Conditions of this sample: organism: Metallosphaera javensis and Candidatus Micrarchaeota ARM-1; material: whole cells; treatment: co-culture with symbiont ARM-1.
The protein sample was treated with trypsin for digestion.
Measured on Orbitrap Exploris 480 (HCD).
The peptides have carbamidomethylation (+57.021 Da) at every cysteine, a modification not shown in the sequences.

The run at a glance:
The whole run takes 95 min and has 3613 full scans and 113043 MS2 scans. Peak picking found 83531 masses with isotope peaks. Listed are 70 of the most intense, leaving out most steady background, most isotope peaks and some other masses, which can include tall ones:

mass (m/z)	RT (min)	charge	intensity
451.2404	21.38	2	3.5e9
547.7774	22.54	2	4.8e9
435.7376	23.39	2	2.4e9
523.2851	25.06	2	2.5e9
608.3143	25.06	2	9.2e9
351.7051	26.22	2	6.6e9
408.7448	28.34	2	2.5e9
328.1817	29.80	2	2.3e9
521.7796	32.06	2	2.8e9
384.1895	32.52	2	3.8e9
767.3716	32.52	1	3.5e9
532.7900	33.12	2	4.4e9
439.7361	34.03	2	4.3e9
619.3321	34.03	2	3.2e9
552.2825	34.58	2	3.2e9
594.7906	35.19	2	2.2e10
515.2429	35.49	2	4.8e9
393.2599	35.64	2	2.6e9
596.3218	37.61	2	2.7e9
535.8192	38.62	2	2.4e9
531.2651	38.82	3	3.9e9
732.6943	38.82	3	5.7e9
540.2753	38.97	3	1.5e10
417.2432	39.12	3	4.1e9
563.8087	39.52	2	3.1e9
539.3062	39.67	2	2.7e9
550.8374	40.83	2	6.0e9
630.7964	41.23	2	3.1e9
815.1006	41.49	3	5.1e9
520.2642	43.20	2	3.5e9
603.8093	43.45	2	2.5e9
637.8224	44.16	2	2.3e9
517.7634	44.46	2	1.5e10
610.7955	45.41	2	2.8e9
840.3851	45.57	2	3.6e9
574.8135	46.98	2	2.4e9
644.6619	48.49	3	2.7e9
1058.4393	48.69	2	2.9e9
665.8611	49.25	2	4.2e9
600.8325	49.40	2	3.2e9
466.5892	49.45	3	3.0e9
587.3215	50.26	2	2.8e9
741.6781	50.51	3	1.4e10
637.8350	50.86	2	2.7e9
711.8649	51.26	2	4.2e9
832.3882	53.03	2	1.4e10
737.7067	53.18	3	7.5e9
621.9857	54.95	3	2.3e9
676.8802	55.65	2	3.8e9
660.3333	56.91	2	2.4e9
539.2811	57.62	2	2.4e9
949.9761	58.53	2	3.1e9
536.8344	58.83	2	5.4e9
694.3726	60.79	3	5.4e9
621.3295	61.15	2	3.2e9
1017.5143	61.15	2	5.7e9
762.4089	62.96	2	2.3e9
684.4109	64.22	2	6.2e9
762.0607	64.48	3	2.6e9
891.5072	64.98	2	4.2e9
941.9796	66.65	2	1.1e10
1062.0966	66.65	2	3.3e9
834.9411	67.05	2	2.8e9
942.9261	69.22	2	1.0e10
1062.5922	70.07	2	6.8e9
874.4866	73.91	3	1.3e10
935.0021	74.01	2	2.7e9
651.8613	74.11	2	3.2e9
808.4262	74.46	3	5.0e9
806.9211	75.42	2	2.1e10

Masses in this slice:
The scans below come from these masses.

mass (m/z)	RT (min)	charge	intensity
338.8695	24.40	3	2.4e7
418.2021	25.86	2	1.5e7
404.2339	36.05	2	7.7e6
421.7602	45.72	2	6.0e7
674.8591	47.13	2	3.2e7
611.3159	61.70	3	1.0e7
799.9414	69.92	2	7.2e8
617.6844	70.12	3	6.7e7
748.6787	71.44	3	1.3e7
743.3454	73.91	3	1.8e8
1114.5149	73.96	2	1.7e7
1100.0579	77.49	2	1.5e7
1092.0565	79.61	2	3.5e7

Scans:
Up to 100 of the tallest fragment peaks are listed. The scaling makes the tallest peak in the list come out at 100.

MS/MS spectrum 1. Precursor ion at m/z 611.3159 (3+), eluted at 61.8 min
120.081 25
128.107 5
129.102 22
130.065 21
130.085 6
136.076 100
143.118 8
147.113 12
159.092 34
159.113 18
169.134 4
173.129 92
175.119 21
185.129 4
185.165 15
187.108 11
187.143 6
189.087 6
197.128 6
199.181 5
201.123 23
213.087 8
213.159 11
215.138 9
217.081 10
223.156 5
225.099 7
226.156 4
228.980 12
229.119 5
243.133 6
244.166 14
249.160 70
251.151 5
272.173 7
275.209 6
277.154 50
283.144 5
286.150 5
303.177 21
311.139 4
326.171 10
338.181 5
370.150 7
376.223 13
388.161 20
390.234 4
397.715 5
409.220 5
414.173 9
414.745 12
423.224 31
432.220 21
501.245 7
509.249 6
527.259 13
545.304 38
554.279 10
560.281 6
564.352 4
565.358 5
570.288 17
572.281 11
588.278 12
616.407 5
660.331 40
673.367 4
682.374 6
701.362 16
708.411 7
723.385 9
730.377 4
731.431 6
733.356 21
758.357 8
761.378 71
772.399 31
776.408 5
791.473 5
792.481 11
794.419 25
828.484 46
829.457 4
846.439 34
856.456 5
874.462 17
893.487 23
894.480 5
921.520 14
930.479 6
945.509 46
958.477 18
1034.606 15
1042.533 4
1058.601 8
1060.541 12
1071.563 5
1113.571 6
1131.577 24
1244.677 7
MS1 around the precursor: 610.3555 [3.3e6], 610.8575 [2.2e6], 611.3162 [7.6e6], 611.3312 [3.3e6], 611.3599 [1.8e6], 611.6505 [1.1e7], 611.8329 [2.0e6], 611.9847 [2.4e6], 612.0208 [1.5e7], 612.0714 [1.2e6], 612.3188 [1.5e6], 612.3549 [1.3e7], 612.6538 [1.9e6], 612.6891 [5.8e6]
Fragment ions: {"Imm-Y": 136.076, "a2": 173.129, "y6": 761.378, "int. IY-CO": 249.160, "int. IY": 277.154, "y5": 660.331, "y4": 545.304, "Imm-W": 159.092, "b7": 772.399, "y9": 1131.577, "b2": 201.123, "y1": 175.119, "y3": 432.220, "y2": 303.177, "int. YSH": 388.161, "b8": 958.477, "y7": 874.462, "b6": 701.362, "y8": 1060.541, "b5": 588.278, "int. TD": 217.081, "int. LT": 215.138, "int. IYSH": 501.245, "int. SH": 225.099, "int. YSH-H2O": 370.150, "a8": 930.479, "y9-H2O": 1113.571, "a5": 560.281, "int. LT-H2O": 197.128, "int. TD-CO": 189.087, "int. LT-CO": 187.143, "int. IE": 243.133, "int. SHI": 338.181, "y2-NH3": 286.150, "y7-H2O": 856.456, "int. HI": 251.151, "int. DI": 229.119, "b9": 1071.563, "int. HI-CO": 223.156, "int. SHIA": 409.220, "y8-H2O": 1042.533, "int. IA": 185.129, "a6": 673.367}
Match: SIYSHIAWLTDIEQR (99%)

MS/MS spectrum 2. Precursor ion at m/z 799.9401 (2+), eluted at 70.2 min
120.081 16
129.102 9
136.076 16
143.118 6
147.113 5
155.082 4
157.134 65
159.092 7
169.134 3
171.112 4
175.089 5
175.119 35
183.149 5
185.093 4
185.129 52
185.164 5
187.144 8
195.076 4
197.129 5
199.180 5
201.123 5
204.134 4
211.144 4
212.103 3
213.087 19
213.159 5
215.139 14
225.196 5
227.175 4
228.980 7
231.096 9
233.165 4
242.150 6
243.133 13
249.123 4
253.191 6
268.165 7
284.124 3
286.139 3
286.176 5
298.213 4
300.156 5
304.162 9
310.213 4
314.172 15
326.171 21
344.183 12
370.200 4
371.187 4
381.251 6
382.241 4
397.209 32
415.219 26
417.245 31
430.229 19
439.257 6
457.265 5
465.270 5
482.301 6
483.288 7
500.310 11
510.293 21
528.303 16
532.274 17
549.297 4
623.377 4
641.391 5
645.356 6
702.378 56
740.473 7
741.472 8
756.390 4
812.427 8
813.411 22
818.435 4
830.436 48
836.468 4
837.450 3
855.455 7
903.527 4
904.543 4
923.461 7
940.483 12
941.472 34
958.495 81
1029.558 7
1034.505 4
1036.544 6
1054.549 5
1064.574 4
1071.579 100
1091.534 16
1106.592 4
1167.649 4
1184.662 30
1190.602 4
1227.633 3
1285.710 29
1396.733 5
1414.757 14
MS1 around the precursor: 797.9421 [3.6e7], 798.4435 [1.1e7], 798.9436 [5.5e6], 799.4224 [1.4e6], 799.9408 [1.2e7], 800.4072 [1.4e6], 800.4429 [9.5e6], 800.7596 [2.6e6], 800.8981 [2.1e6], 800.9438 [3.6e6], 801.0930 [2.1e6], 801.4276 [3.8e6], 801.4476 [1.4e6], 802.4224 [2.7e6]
Fragment ions: no assignments
Match: no peptide assigned

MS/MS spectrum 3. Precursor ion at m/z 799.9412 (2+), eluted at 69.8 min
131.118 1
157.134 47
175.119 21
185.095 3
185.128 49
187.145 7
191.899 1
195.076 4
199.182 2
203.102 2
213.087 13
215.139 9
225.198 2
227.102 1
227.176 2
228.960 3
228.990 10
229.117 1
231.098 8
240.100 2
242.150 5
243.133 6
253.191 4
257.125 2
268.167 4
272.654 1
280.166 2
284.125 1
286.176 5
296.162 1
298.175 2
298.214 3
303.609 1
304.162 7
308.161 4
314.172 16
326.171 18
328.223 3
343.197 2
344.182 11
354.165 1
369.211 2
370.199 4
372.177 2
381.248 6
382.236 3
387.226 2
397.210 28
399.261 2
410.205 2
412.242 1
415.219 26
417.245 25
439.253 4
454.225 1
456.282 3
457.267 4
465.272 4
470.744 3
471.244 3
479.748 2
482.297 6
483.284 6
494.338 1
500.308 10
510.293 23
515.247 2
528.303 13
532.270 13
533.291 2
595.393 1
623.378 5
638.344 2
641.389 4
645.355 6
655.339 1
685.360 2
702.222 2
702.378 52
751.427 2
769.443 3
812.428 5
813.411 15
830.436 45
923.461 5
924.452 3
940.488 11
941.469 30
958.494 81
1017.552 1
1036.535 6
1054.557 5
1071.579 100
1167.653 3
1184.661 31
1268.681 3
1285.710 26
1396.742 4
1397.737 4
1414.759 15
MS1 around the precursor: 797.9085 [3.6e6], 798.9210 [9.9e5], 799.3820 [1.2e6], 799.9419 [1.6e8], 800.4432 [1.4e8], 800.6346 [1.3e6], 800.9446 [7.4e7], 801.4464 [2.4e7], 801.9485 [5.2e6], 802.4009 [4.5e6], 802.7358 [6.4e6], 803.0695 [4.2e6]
Fragment ions: no assignments
Match: no reliable match

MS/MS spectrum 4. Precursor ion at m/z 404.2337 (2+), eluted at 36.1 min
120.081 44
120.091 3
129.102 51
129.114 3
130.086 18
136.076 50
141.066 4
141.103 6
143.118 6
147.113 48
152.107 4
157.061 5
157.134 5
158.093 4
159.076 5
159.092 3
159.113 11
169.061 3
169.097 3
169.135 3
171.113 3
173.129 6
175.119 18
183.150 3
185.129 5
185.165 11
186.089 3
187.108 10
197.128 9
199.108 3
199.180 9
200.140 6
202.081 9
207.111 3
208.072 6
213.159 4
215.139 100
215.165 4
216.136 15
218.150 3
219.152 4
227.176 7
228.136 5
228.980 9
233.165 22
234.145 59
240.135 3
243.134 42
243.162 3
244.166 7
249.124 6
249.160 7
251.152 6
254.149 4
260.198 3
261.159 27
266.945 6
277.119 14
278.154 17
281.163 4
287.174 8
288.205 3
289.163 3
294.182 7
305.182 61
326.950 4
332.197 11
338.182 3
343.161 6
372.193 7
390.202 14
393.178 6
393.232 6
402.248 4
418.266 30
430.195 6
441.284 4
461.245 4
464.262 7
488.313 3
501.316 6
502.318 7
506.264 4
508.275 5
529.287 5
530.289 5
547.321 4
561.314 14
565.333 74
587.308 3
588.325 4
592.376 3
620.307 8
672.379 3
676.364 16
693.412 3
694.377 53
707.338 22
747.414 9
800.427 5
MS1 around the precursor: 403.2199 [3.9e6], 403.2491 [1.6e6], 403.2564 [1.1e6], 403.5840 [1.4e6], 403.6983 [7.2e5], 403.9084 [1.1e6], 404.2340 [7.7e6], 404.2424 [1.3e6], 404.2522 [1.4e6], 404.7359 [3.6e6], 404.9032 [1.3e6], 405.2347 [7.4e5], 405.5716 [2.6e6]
Fragment ions: {"a2": 215.139, "y5": 565.333, "y3": 305.182, "y2": 234.145, "y6": 694.377, "y1-H2O": 129.102, "y1": 147.113, "Imm-F": 120.081, "b2": 243.134, "y4": 418.266, "int. FL": 261.159, "int. FL-CO": 233.165, "y1-NH3": 130.086, "y6-H2O": 676.364, "y2-H2O": 216.136, "b3": 390.202, "int. EF": 277.119, "int. FLA": 332.197, "y3-H2O": 287.174, "b3-H2O": 372.193, "int. EF-CO": 249.124, "int. LA-CO": 157.134, "int. AS": 159.076, "int. LA": 185.129, "int. AS-H2O": 141.066, "y5-H2O": 547.321}
Match: LEFLASK (95%)

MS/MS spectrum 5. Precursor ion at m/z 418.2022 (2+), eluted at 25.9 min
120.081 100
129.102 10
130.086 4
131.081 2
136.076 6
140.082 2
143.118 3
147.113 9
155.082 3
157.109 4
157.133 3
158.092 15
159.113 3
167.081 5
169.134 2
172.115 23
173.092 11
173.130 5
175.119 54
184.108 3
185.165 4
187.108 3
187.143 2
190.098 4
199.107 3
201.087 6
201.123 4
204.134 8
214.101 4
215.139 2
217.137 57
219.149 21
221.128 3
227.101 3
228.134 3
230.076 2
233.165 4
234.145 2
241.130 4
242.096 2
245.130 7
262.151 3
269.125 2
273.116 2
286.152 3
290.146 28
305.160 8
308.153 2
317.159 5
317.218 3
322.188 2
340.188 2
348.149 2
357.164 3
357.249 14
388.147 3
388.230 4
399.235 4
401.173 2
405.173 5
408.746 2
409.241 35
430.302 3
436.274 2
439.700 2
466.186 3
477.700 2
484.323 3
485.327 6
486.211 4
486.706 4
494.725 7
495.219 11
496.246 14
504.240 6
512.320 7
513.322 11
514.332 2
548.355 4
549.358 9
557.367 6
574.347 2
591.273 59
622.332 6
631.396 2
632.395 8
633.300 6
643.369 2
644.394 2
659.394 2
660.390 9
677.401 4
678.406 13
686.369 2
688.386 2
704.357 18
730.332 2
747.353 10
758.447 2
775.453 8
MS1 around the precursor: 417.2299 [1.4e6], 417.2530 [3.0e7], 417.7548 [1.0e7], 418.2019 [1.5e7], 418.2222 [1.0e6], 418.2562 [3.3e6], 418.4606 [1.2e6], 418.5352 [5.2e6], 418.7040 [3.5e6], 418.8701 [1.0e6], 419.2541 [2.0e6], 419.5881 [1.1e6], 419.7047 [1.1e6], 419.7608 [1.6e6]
Fragment ions: {"y5": 591.273, "a2": 217.137, "y1": 175.119, "y2": 290.146, "y6": 704.357, "y1-NH3": 158.092, "b2": 245.130, "y4": 504.240, "y3": 405.173, "y1-H2O": 157.109, "y3-NH3": 388.147, "y2-NH3": 273.116}
Match: MLSVDDR (99%)

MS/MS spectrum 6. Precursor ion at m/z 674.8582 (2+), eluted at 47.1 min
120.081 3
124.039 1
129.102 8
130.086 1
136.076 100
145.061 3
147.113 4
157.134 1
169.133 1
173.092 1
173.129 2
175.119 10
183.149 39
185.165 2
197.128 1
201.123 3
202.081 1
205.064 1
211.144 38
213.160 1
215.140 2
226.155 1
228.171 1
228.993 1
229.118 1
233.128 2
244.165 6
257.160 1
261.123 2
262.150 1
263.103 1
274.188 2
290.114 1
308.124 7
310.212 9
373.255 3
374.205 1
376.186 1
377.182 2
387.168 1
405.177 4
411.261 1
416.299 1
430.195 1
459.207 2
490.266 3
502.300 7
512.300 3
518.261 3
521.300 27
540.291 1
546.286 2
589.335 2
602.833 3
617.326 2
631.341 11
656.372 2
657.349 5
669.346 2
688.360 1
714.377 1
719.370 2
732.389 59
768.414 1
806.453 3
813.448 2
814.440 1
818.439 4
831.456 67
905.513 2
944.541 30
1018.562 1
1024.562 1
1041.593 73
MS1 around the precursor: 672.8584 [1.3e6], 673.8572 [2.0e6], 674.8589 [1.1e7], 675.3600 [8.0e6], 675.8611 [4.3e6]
Fragment ions: {"Imm-Y": 136.076, "y9": 1041.593, "y7": 831.456, "y6": 732.389, "int. PL-CO": 183.149, "int. PL": 211.144, "y8": 944.541, "y9++": 521.300, "y5": 631.341, "y1": 175.119, "int. PLV": 310.212, "y4": 502.300, "b3": 308.124, "b4": 405.177, "y3": 373.255, "b5": 518.261, "y10++": 602.833, "int. VT": 201.123, "a5": 490.266, "b2": 145.061, "y9-H2O++": 512.300, "int. VT-CO": 173.129, "int. YP": 261.123, "int. LV-CO": 185.165, "y2": 274.188, "a6": 589.335, "y7-H2O": 813.448, "int. YP-CO": 233.128, "a4": 377.182, "int. PLVTEE": 669.346, "int. VTEE": 459.207, "b6": 617.326, "y9-NH3": 1024.562, "int. EV": 229.118, "int. PLVT": 411.261, "int. LV": 213.160, "y2-NH3": 257.160, "y6-H2O": 714.377, "int. YPL": 374.205, "b3-H2O": 290.114, "b4-H2O": 387.168}
Match: SGYPLVTEEVVR (99%)

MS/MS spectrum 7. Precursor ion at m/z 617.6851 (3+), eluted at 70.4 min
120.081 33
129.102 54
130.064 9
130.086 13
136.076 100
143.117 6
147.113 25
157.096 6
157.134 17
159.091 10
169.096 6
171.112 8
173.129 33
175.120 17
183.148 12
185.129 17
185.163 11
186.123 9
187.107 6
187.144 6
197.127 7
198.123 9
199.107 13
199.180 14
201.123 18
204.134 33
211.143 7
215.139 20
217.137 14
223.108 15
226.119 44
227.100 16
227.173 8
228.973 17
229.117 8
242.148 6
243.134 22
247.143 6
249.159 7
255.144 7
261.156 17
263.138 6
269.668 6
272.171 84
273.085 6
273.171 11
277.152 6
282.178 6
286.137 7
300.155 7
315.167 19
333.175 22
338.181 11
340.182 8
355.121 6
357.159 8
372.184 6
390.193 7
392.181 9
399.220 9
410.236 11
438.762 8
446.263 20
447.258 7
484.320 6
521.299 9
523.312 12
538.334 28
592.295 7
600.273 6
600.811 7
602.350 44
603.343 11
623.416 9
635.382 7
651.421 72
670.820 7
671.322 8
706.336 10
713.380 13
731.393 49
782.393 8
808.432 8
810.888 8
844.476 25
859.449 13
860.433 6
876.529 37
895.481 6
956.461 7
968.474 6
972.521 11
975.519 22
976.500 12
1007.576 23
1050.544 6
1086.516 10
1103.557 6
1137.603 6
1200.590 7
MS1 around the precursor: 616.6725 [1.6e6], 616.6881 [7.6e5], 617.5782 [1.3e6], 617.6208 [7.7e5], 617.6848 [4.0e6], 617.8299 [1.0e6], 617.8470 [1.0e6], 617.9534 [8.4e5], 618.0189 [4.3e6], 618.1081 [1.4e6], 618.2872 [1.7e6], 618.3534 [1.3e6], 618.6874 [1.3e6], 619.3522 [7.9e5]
Fragment ions: {"b6": 651.421, "y1-H2O": 129.102, "y7": 731.393, "y6": 602.350, "b8": 876.529, "y2": 204.134, "b5": 538.334, "y1": 147.113, "y8": 844.476, "b9": 1007.576, "y9": 975.519, "y3": 333.175, "y4": 446.263, "y3-H2O": 315.167, "b5-NH3++": 261.156, "y1-NH3": 130.086, "y7-H2O": 713.380, "y5++": 273.171, "y2-H2O": 186.123, "b5-NH3": 521.299, "int. PQM": 357.159, "b8++": 438.762, "int. IEG": 300.155, "b4-NH3++": 197.127, "y11-NH3++": 592.295, "int. EGV": 286.137, "y11++": 600.811, "y10": 1103.557, "y2-NH3": 187.107, "b5++": 269.668}
Match: K(+14.02)PGLQIPQMIEGVLEGK (80%)

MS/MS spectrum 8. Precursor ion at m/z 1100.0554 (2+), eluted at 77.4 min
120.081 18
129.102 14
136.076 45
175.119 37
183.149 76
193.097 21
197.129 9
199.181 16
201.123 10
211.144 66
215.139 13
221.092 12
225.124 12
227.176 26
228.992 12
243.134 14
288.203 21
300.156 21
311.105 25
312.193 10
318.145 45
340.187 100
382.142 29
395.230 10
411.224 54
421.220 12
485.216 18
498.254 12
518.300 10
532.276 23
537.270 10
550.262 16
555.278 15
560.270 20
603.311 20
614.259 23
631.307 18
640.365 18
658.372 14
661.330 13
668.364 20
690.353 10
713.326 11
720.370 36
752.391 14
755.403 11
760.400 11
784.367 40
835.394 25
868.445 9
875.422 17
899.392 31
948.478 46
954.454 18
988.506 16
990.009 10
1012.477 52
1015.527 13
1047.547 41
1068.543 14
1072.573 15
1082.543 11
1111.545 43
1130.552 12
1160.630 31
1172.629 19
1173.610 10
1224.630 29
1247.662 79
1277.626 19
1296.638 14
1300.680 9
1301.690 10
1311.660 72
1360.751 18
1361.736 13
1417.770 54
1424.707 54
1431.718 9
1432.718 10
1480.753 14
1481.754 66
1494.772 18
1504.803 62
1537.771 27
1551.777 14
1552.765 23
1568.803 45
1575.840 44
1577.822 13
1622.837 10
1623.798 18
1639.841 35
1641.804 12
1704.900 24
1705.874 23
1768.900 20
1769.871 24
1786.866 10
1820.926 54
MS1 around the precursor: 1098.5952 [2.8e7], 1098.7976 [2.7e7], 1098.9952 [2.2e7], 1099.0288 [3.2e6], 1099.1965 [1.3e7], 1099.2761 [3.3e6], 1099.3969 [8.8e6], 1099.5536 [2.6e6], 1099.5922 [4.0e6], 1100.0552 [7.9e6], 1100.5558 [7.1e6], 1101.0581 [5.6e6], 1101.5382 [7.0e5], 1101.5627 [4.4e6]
Fragment ions: {"int. PLE": 340.187, "y11-CH4SO": 1247.662, "y11": 1311.660, "y13": 1481.754, "y14-CH4SO": 1504.803, "int. PLEA": 411.224, "y13-CH4SO": 1417.770, "y8": 1012.477, "y8-CH4SO": 948.478, "b3": 318.145, "y14": 1568.803, "Imm-Y": 136.076, "y15-CH4SO": 1575.840, "y9": 1111.545, "y9-CH4SO": 1047.547, "y6": 784.367, "y1": 175.119, "y6-CH4SO": 720.370, "y15": 1639.841, "y10-CH4SO": 1160.630, "y7": 899.392, "y10": 1224.630, "y7-CH4SO": 835.394, "y4": 614.259, "a5": 532.276, "int. LDA": 300.156, "a2": 193.097, "b5": 560.270, "a6": 603.311, "b6": 631.307, "y3": 485.216, "y12-CH4SO": 1360.751, "y4-CH4SO": 550.262, "int. PLEASG": 555.278, "y14-NH3": 1551.777, "int. PLEAS": 498.254, "y3-CH4SO": 421.220, "b2": 221.092, "y5": 713.326, "y18++": 990.009}
Match: GYPLEASGLSLVLDAVEYM(+15.99)R (99%)

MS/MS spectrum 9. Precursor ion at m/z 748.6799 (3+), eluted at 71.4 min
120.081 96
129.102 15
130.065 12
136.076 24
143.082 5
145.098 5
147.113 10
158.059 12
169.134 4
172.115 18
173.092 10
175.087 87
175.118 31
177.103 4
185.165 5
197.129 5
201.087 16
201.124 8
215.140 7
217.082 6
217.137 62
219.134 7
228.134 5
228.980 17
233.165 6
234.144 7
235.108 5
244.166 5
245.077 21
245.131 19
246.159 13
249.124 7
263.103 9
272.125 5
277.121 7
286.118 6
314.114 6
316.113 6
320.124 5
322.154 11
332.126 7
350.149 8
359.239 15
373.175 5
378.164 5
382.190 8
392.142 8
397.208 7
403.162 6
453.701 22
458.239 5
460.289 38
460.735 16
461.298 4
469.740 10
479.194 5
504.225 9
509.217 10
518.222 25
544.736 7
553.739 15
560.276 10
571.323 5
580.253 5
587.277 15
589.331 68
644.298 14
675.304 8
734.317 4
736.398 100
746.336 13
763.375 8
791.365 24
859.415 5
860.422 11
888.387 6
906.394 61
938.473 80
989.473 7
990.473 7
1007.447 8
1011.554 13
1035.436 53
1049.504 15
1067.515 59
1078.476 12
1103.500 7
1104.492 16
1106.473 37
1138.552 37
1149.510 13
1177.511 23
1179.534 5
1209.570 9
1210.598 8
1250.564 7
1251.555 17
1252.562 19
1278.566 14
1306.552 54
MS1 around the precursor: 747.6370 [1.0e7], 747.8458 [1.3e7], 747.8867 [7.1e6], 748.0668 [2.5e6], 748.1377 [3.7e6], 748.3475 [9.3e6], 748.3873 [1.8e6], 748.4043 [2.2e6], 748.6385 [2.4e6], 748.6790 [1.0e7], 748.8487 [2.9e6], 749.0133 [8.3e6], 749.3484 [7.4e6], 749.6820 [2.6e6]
Fragment ions: {"y6": 736.398, "Imm-F": 120.081, "y7": 938.473, "y5": 589.331, "b8": 906.394, "y8": 1067.515, "b12": 1306.552, "b9": 1035.436, "y4": 460.289, "b10": 1106.473, "y9": 1138.552, "y1": 175.118, "b9++": 518.222, "b7": 791.365, "b11": 1177.511, "b8++": 453.701, "int. DE": 245.077, "y7-H2O++": 460.735, "int. EA": 201.087, "y8-H2O": 1049.504, "b10++": 553.739, "b5": 587.277, "y3": 359.239, "a12": 1278.566, "b6": 644.298, "y2": 246.159, "a11": 1149.510, "a10": 1078.476, "int. W(+15.99)F-CO": 322.154, "b9-H2O++": 509.217, "y7++": 469.740, "b2": 173.092, "int. FD": 263.103, "int. FDE": 392.142, "a7": 763.375, "a9": 1007.447, "int. W(+15.99)F": 350.149, "b10-H2O++": 544.736, "int. TL": 215.140, "int. EW(+15.99)": 332.126, "int. EEG": 316.113, "int. AEW(+15.99)": 403.162, "b8-H2O": 888.387, "int. DE-CO": 217.082, "int. EW(+15.99)-H2O": 314.114, "y5-H2O": 571.323, "b4": 458.239, "int. AA": 143.082, "b11-H2O++": 580.253, "int. EW(+15.99)F": 479.194, "int. FD-CO": 235.108, "int. TL-H2O": 197.129, "a2": 145.098, "int. GFD": 320.124, "int. FET": 378.164, "int. EAA": 272.125}
Match: TAREEGFDEAAEW(+15.99)FETLAR (90%)

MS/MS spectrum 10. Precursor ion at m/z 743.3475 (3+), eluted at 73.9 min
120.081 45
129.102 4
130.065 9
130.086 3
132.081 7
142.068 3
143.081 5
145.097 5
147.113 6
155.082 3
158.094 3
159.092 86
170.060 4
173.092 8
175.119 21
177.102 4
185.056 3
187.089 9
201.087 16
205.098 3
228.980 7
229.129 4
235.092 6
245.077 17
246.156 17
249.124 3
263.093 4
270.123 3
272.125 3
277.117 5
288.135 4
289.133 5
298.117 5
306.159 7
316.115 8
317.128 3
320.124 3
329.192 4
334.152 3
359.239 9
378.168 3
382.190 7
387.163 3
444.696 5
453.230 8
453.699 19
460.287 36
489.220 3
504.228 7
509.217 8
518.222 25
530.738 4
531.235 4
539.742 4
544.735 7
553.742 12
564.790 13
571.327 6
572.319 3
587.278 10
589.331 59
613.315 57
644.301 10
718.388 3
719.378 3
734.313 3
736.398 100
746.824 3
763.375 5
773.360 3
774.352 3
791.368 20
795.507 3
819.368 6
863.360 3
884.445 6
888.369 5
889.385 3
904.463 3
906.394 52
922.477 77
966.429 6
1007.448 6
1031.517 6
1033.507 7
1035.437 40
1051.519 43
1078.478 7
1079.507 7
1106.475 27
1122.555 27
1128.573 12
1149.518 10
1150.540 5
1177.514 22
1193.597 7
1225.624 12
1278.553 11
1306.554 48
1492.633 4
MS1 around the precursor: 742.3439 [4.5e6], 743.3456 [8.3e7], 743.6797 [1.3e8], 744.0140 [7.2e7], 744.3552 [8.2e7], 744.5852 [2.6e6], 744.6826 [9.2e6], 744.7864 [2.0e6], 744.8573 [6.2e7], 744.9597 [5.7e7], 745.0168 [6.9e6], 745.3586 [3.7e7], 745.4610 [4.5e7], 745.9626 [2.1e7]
Relative to scan 9, this peptide measures about 16.00 Da lighter. Recurring here: scan 9's b11, b12, y1, y2, y3, y4, y5 and y6. Shifted by that mass: scan 9's y7 to 922.477, y8 to 1051.519, y9 to 1122.555.
Fragment ions: {"y6": 736.398, "Imm-W": 159.092, "y7": 922.477, "y5": 589.331, "b8": 906.394, "b12": 1306.554, "Imm-F": 120.081, "y8": 1051.519, "b9": 1035.437, "y4": 460.287, "y9": 1122.555, "b10": 1106.475, "b9++": 518.222, "b11": 1177.514, "y1": 175.119, "b7": 791.368, "b8++": 453.699, "y2": 246.156, "int. DE": 245.077, "int. EA": 201.087, "b10++": 553.742, "a12": 1278.553, "b6": 644.301, "a11": 1149.518, "b5": 587.278, "y3": 359.239, "b2": 173.092, "int. EEG": 316.115, "y7-NH3++": 453.230, "b9-H2O++": 509.217, "a10": 1078.478, "int. WF-CO": 306.159, "y8-H2O": 1033.507, "b10-H2O++": 544.735, "y10": 1193.597, "a9": 1007.448, "int. AA": 143.081, "int. FE": 277.117, "a7": 763.375, "b8-H2O++": 444.696, "a2": 145.097, "int. GF-CO": 177.102, "b13": 1492.633, "b3": 329.192, "y2-NH3": 229.129, "b13++": 746.824, "int. AEW": 387.163, "int. WF": 334.152, "b2-H2O": 155.082, "y6-H2O": 718.388, "int. FE-CO": 249.124, "int. FET": 378.168, "b7-H2O": 773.360, "int. GFD": 320.124, "int. GF": 205.098, "y7-H2O": 904.463, "int. EAA": 272.125, "y6-NH3": 719.378, "y1-NH3": 158.094}
Match: TAREEGFDEAAEWFETLAR (99%)

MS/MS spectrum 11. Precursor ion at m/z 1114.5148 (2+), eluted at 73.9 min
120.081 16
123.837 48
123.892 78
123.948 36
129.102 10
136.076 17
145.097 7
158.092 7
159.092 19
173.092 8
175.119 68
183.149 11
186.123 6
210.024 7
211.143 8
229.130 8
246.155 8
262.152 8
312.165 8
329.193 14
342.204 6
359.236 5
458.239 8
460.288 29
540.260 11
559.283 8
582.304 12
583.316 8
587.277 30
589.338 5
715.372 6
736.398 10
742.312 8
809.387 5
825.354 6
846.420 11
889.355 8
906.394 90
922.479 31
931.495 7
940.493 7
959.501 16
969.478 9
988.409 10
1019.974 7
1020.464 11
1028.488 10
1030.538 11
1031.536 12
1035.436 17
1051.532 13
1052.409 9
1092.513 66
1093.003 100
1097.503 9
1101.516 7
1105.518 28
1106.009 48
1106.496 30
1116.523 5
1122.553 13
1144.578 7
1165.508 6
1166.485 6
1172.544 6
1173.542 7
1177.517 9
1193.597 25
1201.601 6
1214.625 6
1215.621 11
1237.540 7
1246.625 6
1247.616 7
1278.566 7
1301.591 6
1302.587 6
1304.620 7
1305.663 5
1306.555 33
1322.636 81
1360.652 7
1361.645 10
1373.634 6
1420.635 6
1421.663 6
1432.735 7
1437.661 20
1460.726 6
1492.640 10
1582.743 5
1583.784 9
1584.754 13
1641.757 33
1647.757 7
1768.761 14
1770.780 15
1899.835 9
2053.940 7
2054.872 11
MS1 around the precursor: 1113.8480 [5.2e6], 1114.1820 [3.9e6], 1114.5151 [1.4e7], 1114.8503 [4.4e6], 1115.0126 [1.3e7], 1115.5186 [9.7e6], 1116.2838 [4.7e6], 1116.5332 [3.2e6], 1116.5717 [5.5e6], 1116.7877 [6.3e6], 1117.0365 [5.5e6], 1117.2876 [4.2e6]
The same neutral mass as scan 10, in a different charge state and at about the same time. The peaks in common include that scan's y3, y4, y5, y6, y7, y8, y9 and y10.
Fragment ions: {"b8": 906.394, "y11": 1322.636, "y1": 175.119, "parent-NH3++": 1106.009, "b12": 1306.555, "y14": 1641.757, "y7": 922.479, "b5": 587.277, "y4": 460.288, "parent-H2O++": 1105.518, "y10": 1193.597, "y12": 1437.661, "Imm-W": 159.092, "b9": 1035.436, "Imm-F": 120.081, "y15": 1770.780, "b15": 1768.761, "b3": 329.193, "y13": 1584.754, "y9": 1122.553, "y8": 1051.532, "y6": 736.398, "b13": 1492.640, "y17++": 1028.488, "b11": 1177.517, "y16": 1899.835, "b3-NH3": 312.165, "y2": 246.155, "y2-NH3": 229.130, "b2": 173.092, "b4": 458.239, "b8-NH3": 889.355, "a5": 559.283, "a2": 145.097, "y17-NH3++": 1019.974, "y11-H2O": 1304.620, "b18": 2053.940, "y1-NH3": 158.092, "a12": 1278.566, "y12-NH3": 1420.635, "y3": 359.236, "y5": 589.338}
Match: TAREEGFDEAAEWFETLAR (99%)

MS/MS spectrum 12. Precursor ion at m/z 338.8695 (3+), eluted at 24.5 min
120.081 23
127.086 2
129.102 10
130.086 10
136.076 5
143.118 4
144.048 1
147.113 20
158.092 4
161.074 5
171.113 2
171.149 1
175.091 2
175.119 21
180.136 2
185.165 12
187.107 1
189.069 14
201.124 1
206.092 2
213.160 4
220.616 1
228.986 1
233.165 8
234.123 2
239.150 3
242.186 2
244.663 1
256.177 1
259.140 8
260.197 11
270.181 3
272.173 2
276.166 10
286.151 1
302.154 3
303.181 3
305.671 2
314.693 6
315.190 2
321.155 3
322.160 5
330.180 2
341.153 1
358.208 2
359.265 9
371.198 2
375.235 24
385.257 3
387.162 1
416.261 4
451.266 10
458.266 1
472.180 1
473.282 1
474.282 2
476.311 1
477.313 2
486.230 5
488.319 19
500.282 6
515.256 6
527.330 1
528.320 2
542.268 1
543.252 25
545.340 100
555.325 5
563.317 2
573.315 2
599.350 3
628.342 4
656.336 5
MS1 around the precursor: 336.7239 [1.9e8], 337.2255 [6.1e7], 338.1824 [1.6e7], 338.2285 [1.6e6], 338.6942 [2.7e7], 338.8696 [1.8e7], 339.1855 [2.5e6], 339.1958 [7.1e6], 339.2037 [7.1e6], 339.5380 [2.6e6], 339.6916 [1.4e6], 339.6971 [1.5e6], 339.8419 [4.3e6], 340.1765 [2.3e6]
Fragment ions: {"b2-H2O++": 120.081, "y1": 147.113, "y2": 260.197, "y1-H2O": 129.102, "y1-NH3": 130.086, "b5": 555.325, "b2-H2O": 239.150, "b3": 371.198, "y2-H2O": 242.186, "a5": 527.330}
Match: K(+14.02)NNIAEAIK (70%); or LGNGEKGVLK (10%)

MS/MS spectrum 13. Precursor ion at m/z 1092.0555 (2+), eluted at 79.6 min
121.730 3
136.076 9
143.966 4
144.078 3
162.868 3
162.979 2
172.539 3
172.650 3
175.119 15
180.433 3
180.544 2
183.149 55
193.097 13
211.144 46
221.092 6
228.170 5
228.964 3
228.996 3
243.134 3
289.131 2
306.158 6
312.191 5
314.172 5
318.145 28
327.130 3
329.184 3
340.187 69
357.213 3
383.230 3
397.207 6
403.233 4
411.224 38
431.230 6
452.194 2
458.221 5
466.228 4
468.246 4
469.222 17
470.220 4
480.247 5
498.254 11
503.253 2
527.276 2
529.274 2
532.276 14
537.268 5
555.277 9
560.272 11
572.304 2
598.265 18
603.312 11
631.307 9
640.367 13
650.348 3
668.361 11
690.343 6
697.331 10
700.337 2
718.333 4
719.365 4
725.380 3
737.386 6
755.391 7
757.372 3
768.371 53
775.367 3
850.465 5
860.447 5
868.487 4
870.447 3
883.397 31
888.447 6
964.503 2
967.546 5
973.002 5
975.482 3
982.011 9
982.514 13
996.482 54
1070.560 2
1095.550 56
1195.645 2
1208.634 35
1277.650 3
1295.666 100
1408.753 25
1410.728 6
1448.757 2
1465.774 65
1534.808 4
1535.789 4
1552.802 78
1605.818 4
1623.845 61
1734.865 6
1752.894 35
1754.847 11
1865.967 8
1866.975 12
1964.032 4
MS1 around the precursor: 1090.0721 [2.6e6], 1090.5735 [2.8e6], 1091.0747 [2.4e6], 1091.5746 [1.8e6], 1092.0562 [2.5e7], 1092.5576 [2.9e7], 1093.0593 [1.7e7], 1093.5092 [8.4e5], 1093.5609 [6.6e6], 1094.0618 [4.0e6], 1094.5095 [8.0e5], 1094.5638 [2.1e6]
Relative to scan 8, the neutral mass is about 16.00 Da lighter. Shared peaks include scan 8's b2, b3, b5, b6 and y1. Shifted by that mass: that scan's y3 to 469.222, y4 to 598.265, y5 to 697.331, y6 to 768.371, y7 to 883.397.
Fragment ions: {"y11": 1295.666, "y14": 1552.802, "int. PLE": 340.187, "y13": 1465.774, "y15": 1623.845, "y9": 1095.550, "int. PL-CO": 183.149, "y8": 996.482, "y6": 768.371, "int. PL": 211.144, "int. PLEA": 411.224, "y10": 1208.634, "y16": 1752.894, "y7": 883.397, "b3": 318.145, "y12": 1408.753, "y4": 598.265, "y3": 469.222, "y1": 175.119, "a5": 532.276, "y18++ isotope": 982.514, "a2": 193.097, "y17 isotope": 1866.975, "a6": 603.312, "b5": 560.272, "int. PLEAS": 498.254, "y5": 697.331, "b6": 631.307, "Imm-Y": 136.076, "int. PLEASG": 555.277, "y18++": 982.011, "y17": 1865.967, "a7": 690.343, "y2": 306.158, "b9": 888.447, "y16-H2O": 1734.865, "b2": 221.092, "b4": 431.230, "y18-H2O++": 973.002, "a9": 860.447, "int. LEA": 314.172, "b7": 718.333, "y15-H2O": 1605.818, "a4": 403.233, "y14-NH3": 1535.789, "int. LE": 243.134, "y11-H2O": 1277.650, "b10": 975.482, "b8": 775.367, "int. ASGL": 329.184, "y3-NH3": 452.194, "y13-NH3": 1448.757, "y2-NH3": 289.131, "b11-H2O": 1070.560, "int. YPLE": 503.253}
Match: GYPLEASGLSLVLDAVEYMR (99%)

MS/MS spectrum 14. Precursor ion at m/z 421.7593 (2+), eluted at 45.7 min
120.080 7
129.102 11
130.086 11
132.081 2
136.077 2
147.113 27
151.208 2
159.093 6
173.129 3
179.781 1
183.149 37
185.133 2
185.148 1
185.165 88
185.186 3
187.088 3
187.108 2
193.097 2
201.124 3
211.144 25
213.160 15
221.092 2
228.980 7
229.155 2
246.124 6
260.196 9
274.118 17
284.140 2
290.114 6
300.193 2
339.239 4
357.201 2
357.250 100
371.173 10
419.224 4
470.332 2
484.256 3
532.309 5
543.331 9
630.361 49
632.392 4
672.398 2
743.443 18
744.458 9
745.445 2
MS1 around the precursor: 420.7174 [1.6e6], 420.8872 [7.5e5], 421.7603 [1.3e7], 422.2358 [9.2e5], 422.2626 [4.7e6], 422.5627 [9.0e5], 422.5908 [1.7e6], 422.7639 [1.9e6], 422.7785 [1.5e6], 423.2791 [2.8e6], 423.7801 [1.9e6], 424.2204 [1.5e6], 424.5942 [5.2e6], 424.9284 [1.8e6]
Fragment ions: {"y3": 357.250, "a2": 185.165, "y5": 630.361, "int. PI-CO": 183.149, "y1": 147.113, "int. PI": 211.144, "y6": 743.443, "int. SW": 274.118, "b2": 213.160, "y1-NH3": 130.086, "y1-H2O": 129.102, "int. SWP": 371.173, "y4": 543.331, "y2": 260.196, "int. SW-CO": 246.124, "Imm-W": 159.093, "y3-H2O": 339.239, "int. IS": 201.124, "int. ISWP": 484.256, "int. IS-CO": 173.129, "b3": 300.193, "int. WP": 284.140}
Match: VISWPIK (99%)

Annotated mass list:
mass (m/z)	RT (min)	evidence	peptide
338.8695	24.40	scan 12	K(+14.02)NNIAEAIK (uncertain)
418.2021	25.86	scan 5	MLSVDDR
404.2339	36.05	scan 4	LEFLASK
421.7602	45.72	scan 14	VISWPIK
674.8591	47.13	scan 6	SGYPLVTEEVVR
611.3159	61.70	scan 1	SIYSHIAWLTDIEQR
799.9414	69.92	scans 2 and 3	unlabelled
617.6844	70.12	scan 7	K(+14.02)PGLQIPQMIEGVLEGK (uncertain)
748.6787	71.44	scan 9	TAREEGFDEAAEW(+15.99)FETLAR
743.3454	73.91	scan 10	TAREEGFDEAAEWFETLAR
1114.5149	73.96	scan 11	TAREEGFDEAAEWFETLAR
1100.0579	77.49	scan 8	GYPLEASGLSLVLDAVEYM(+15.99)R
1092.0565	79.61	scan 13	GYPLEASGLSLVLDAVEYMR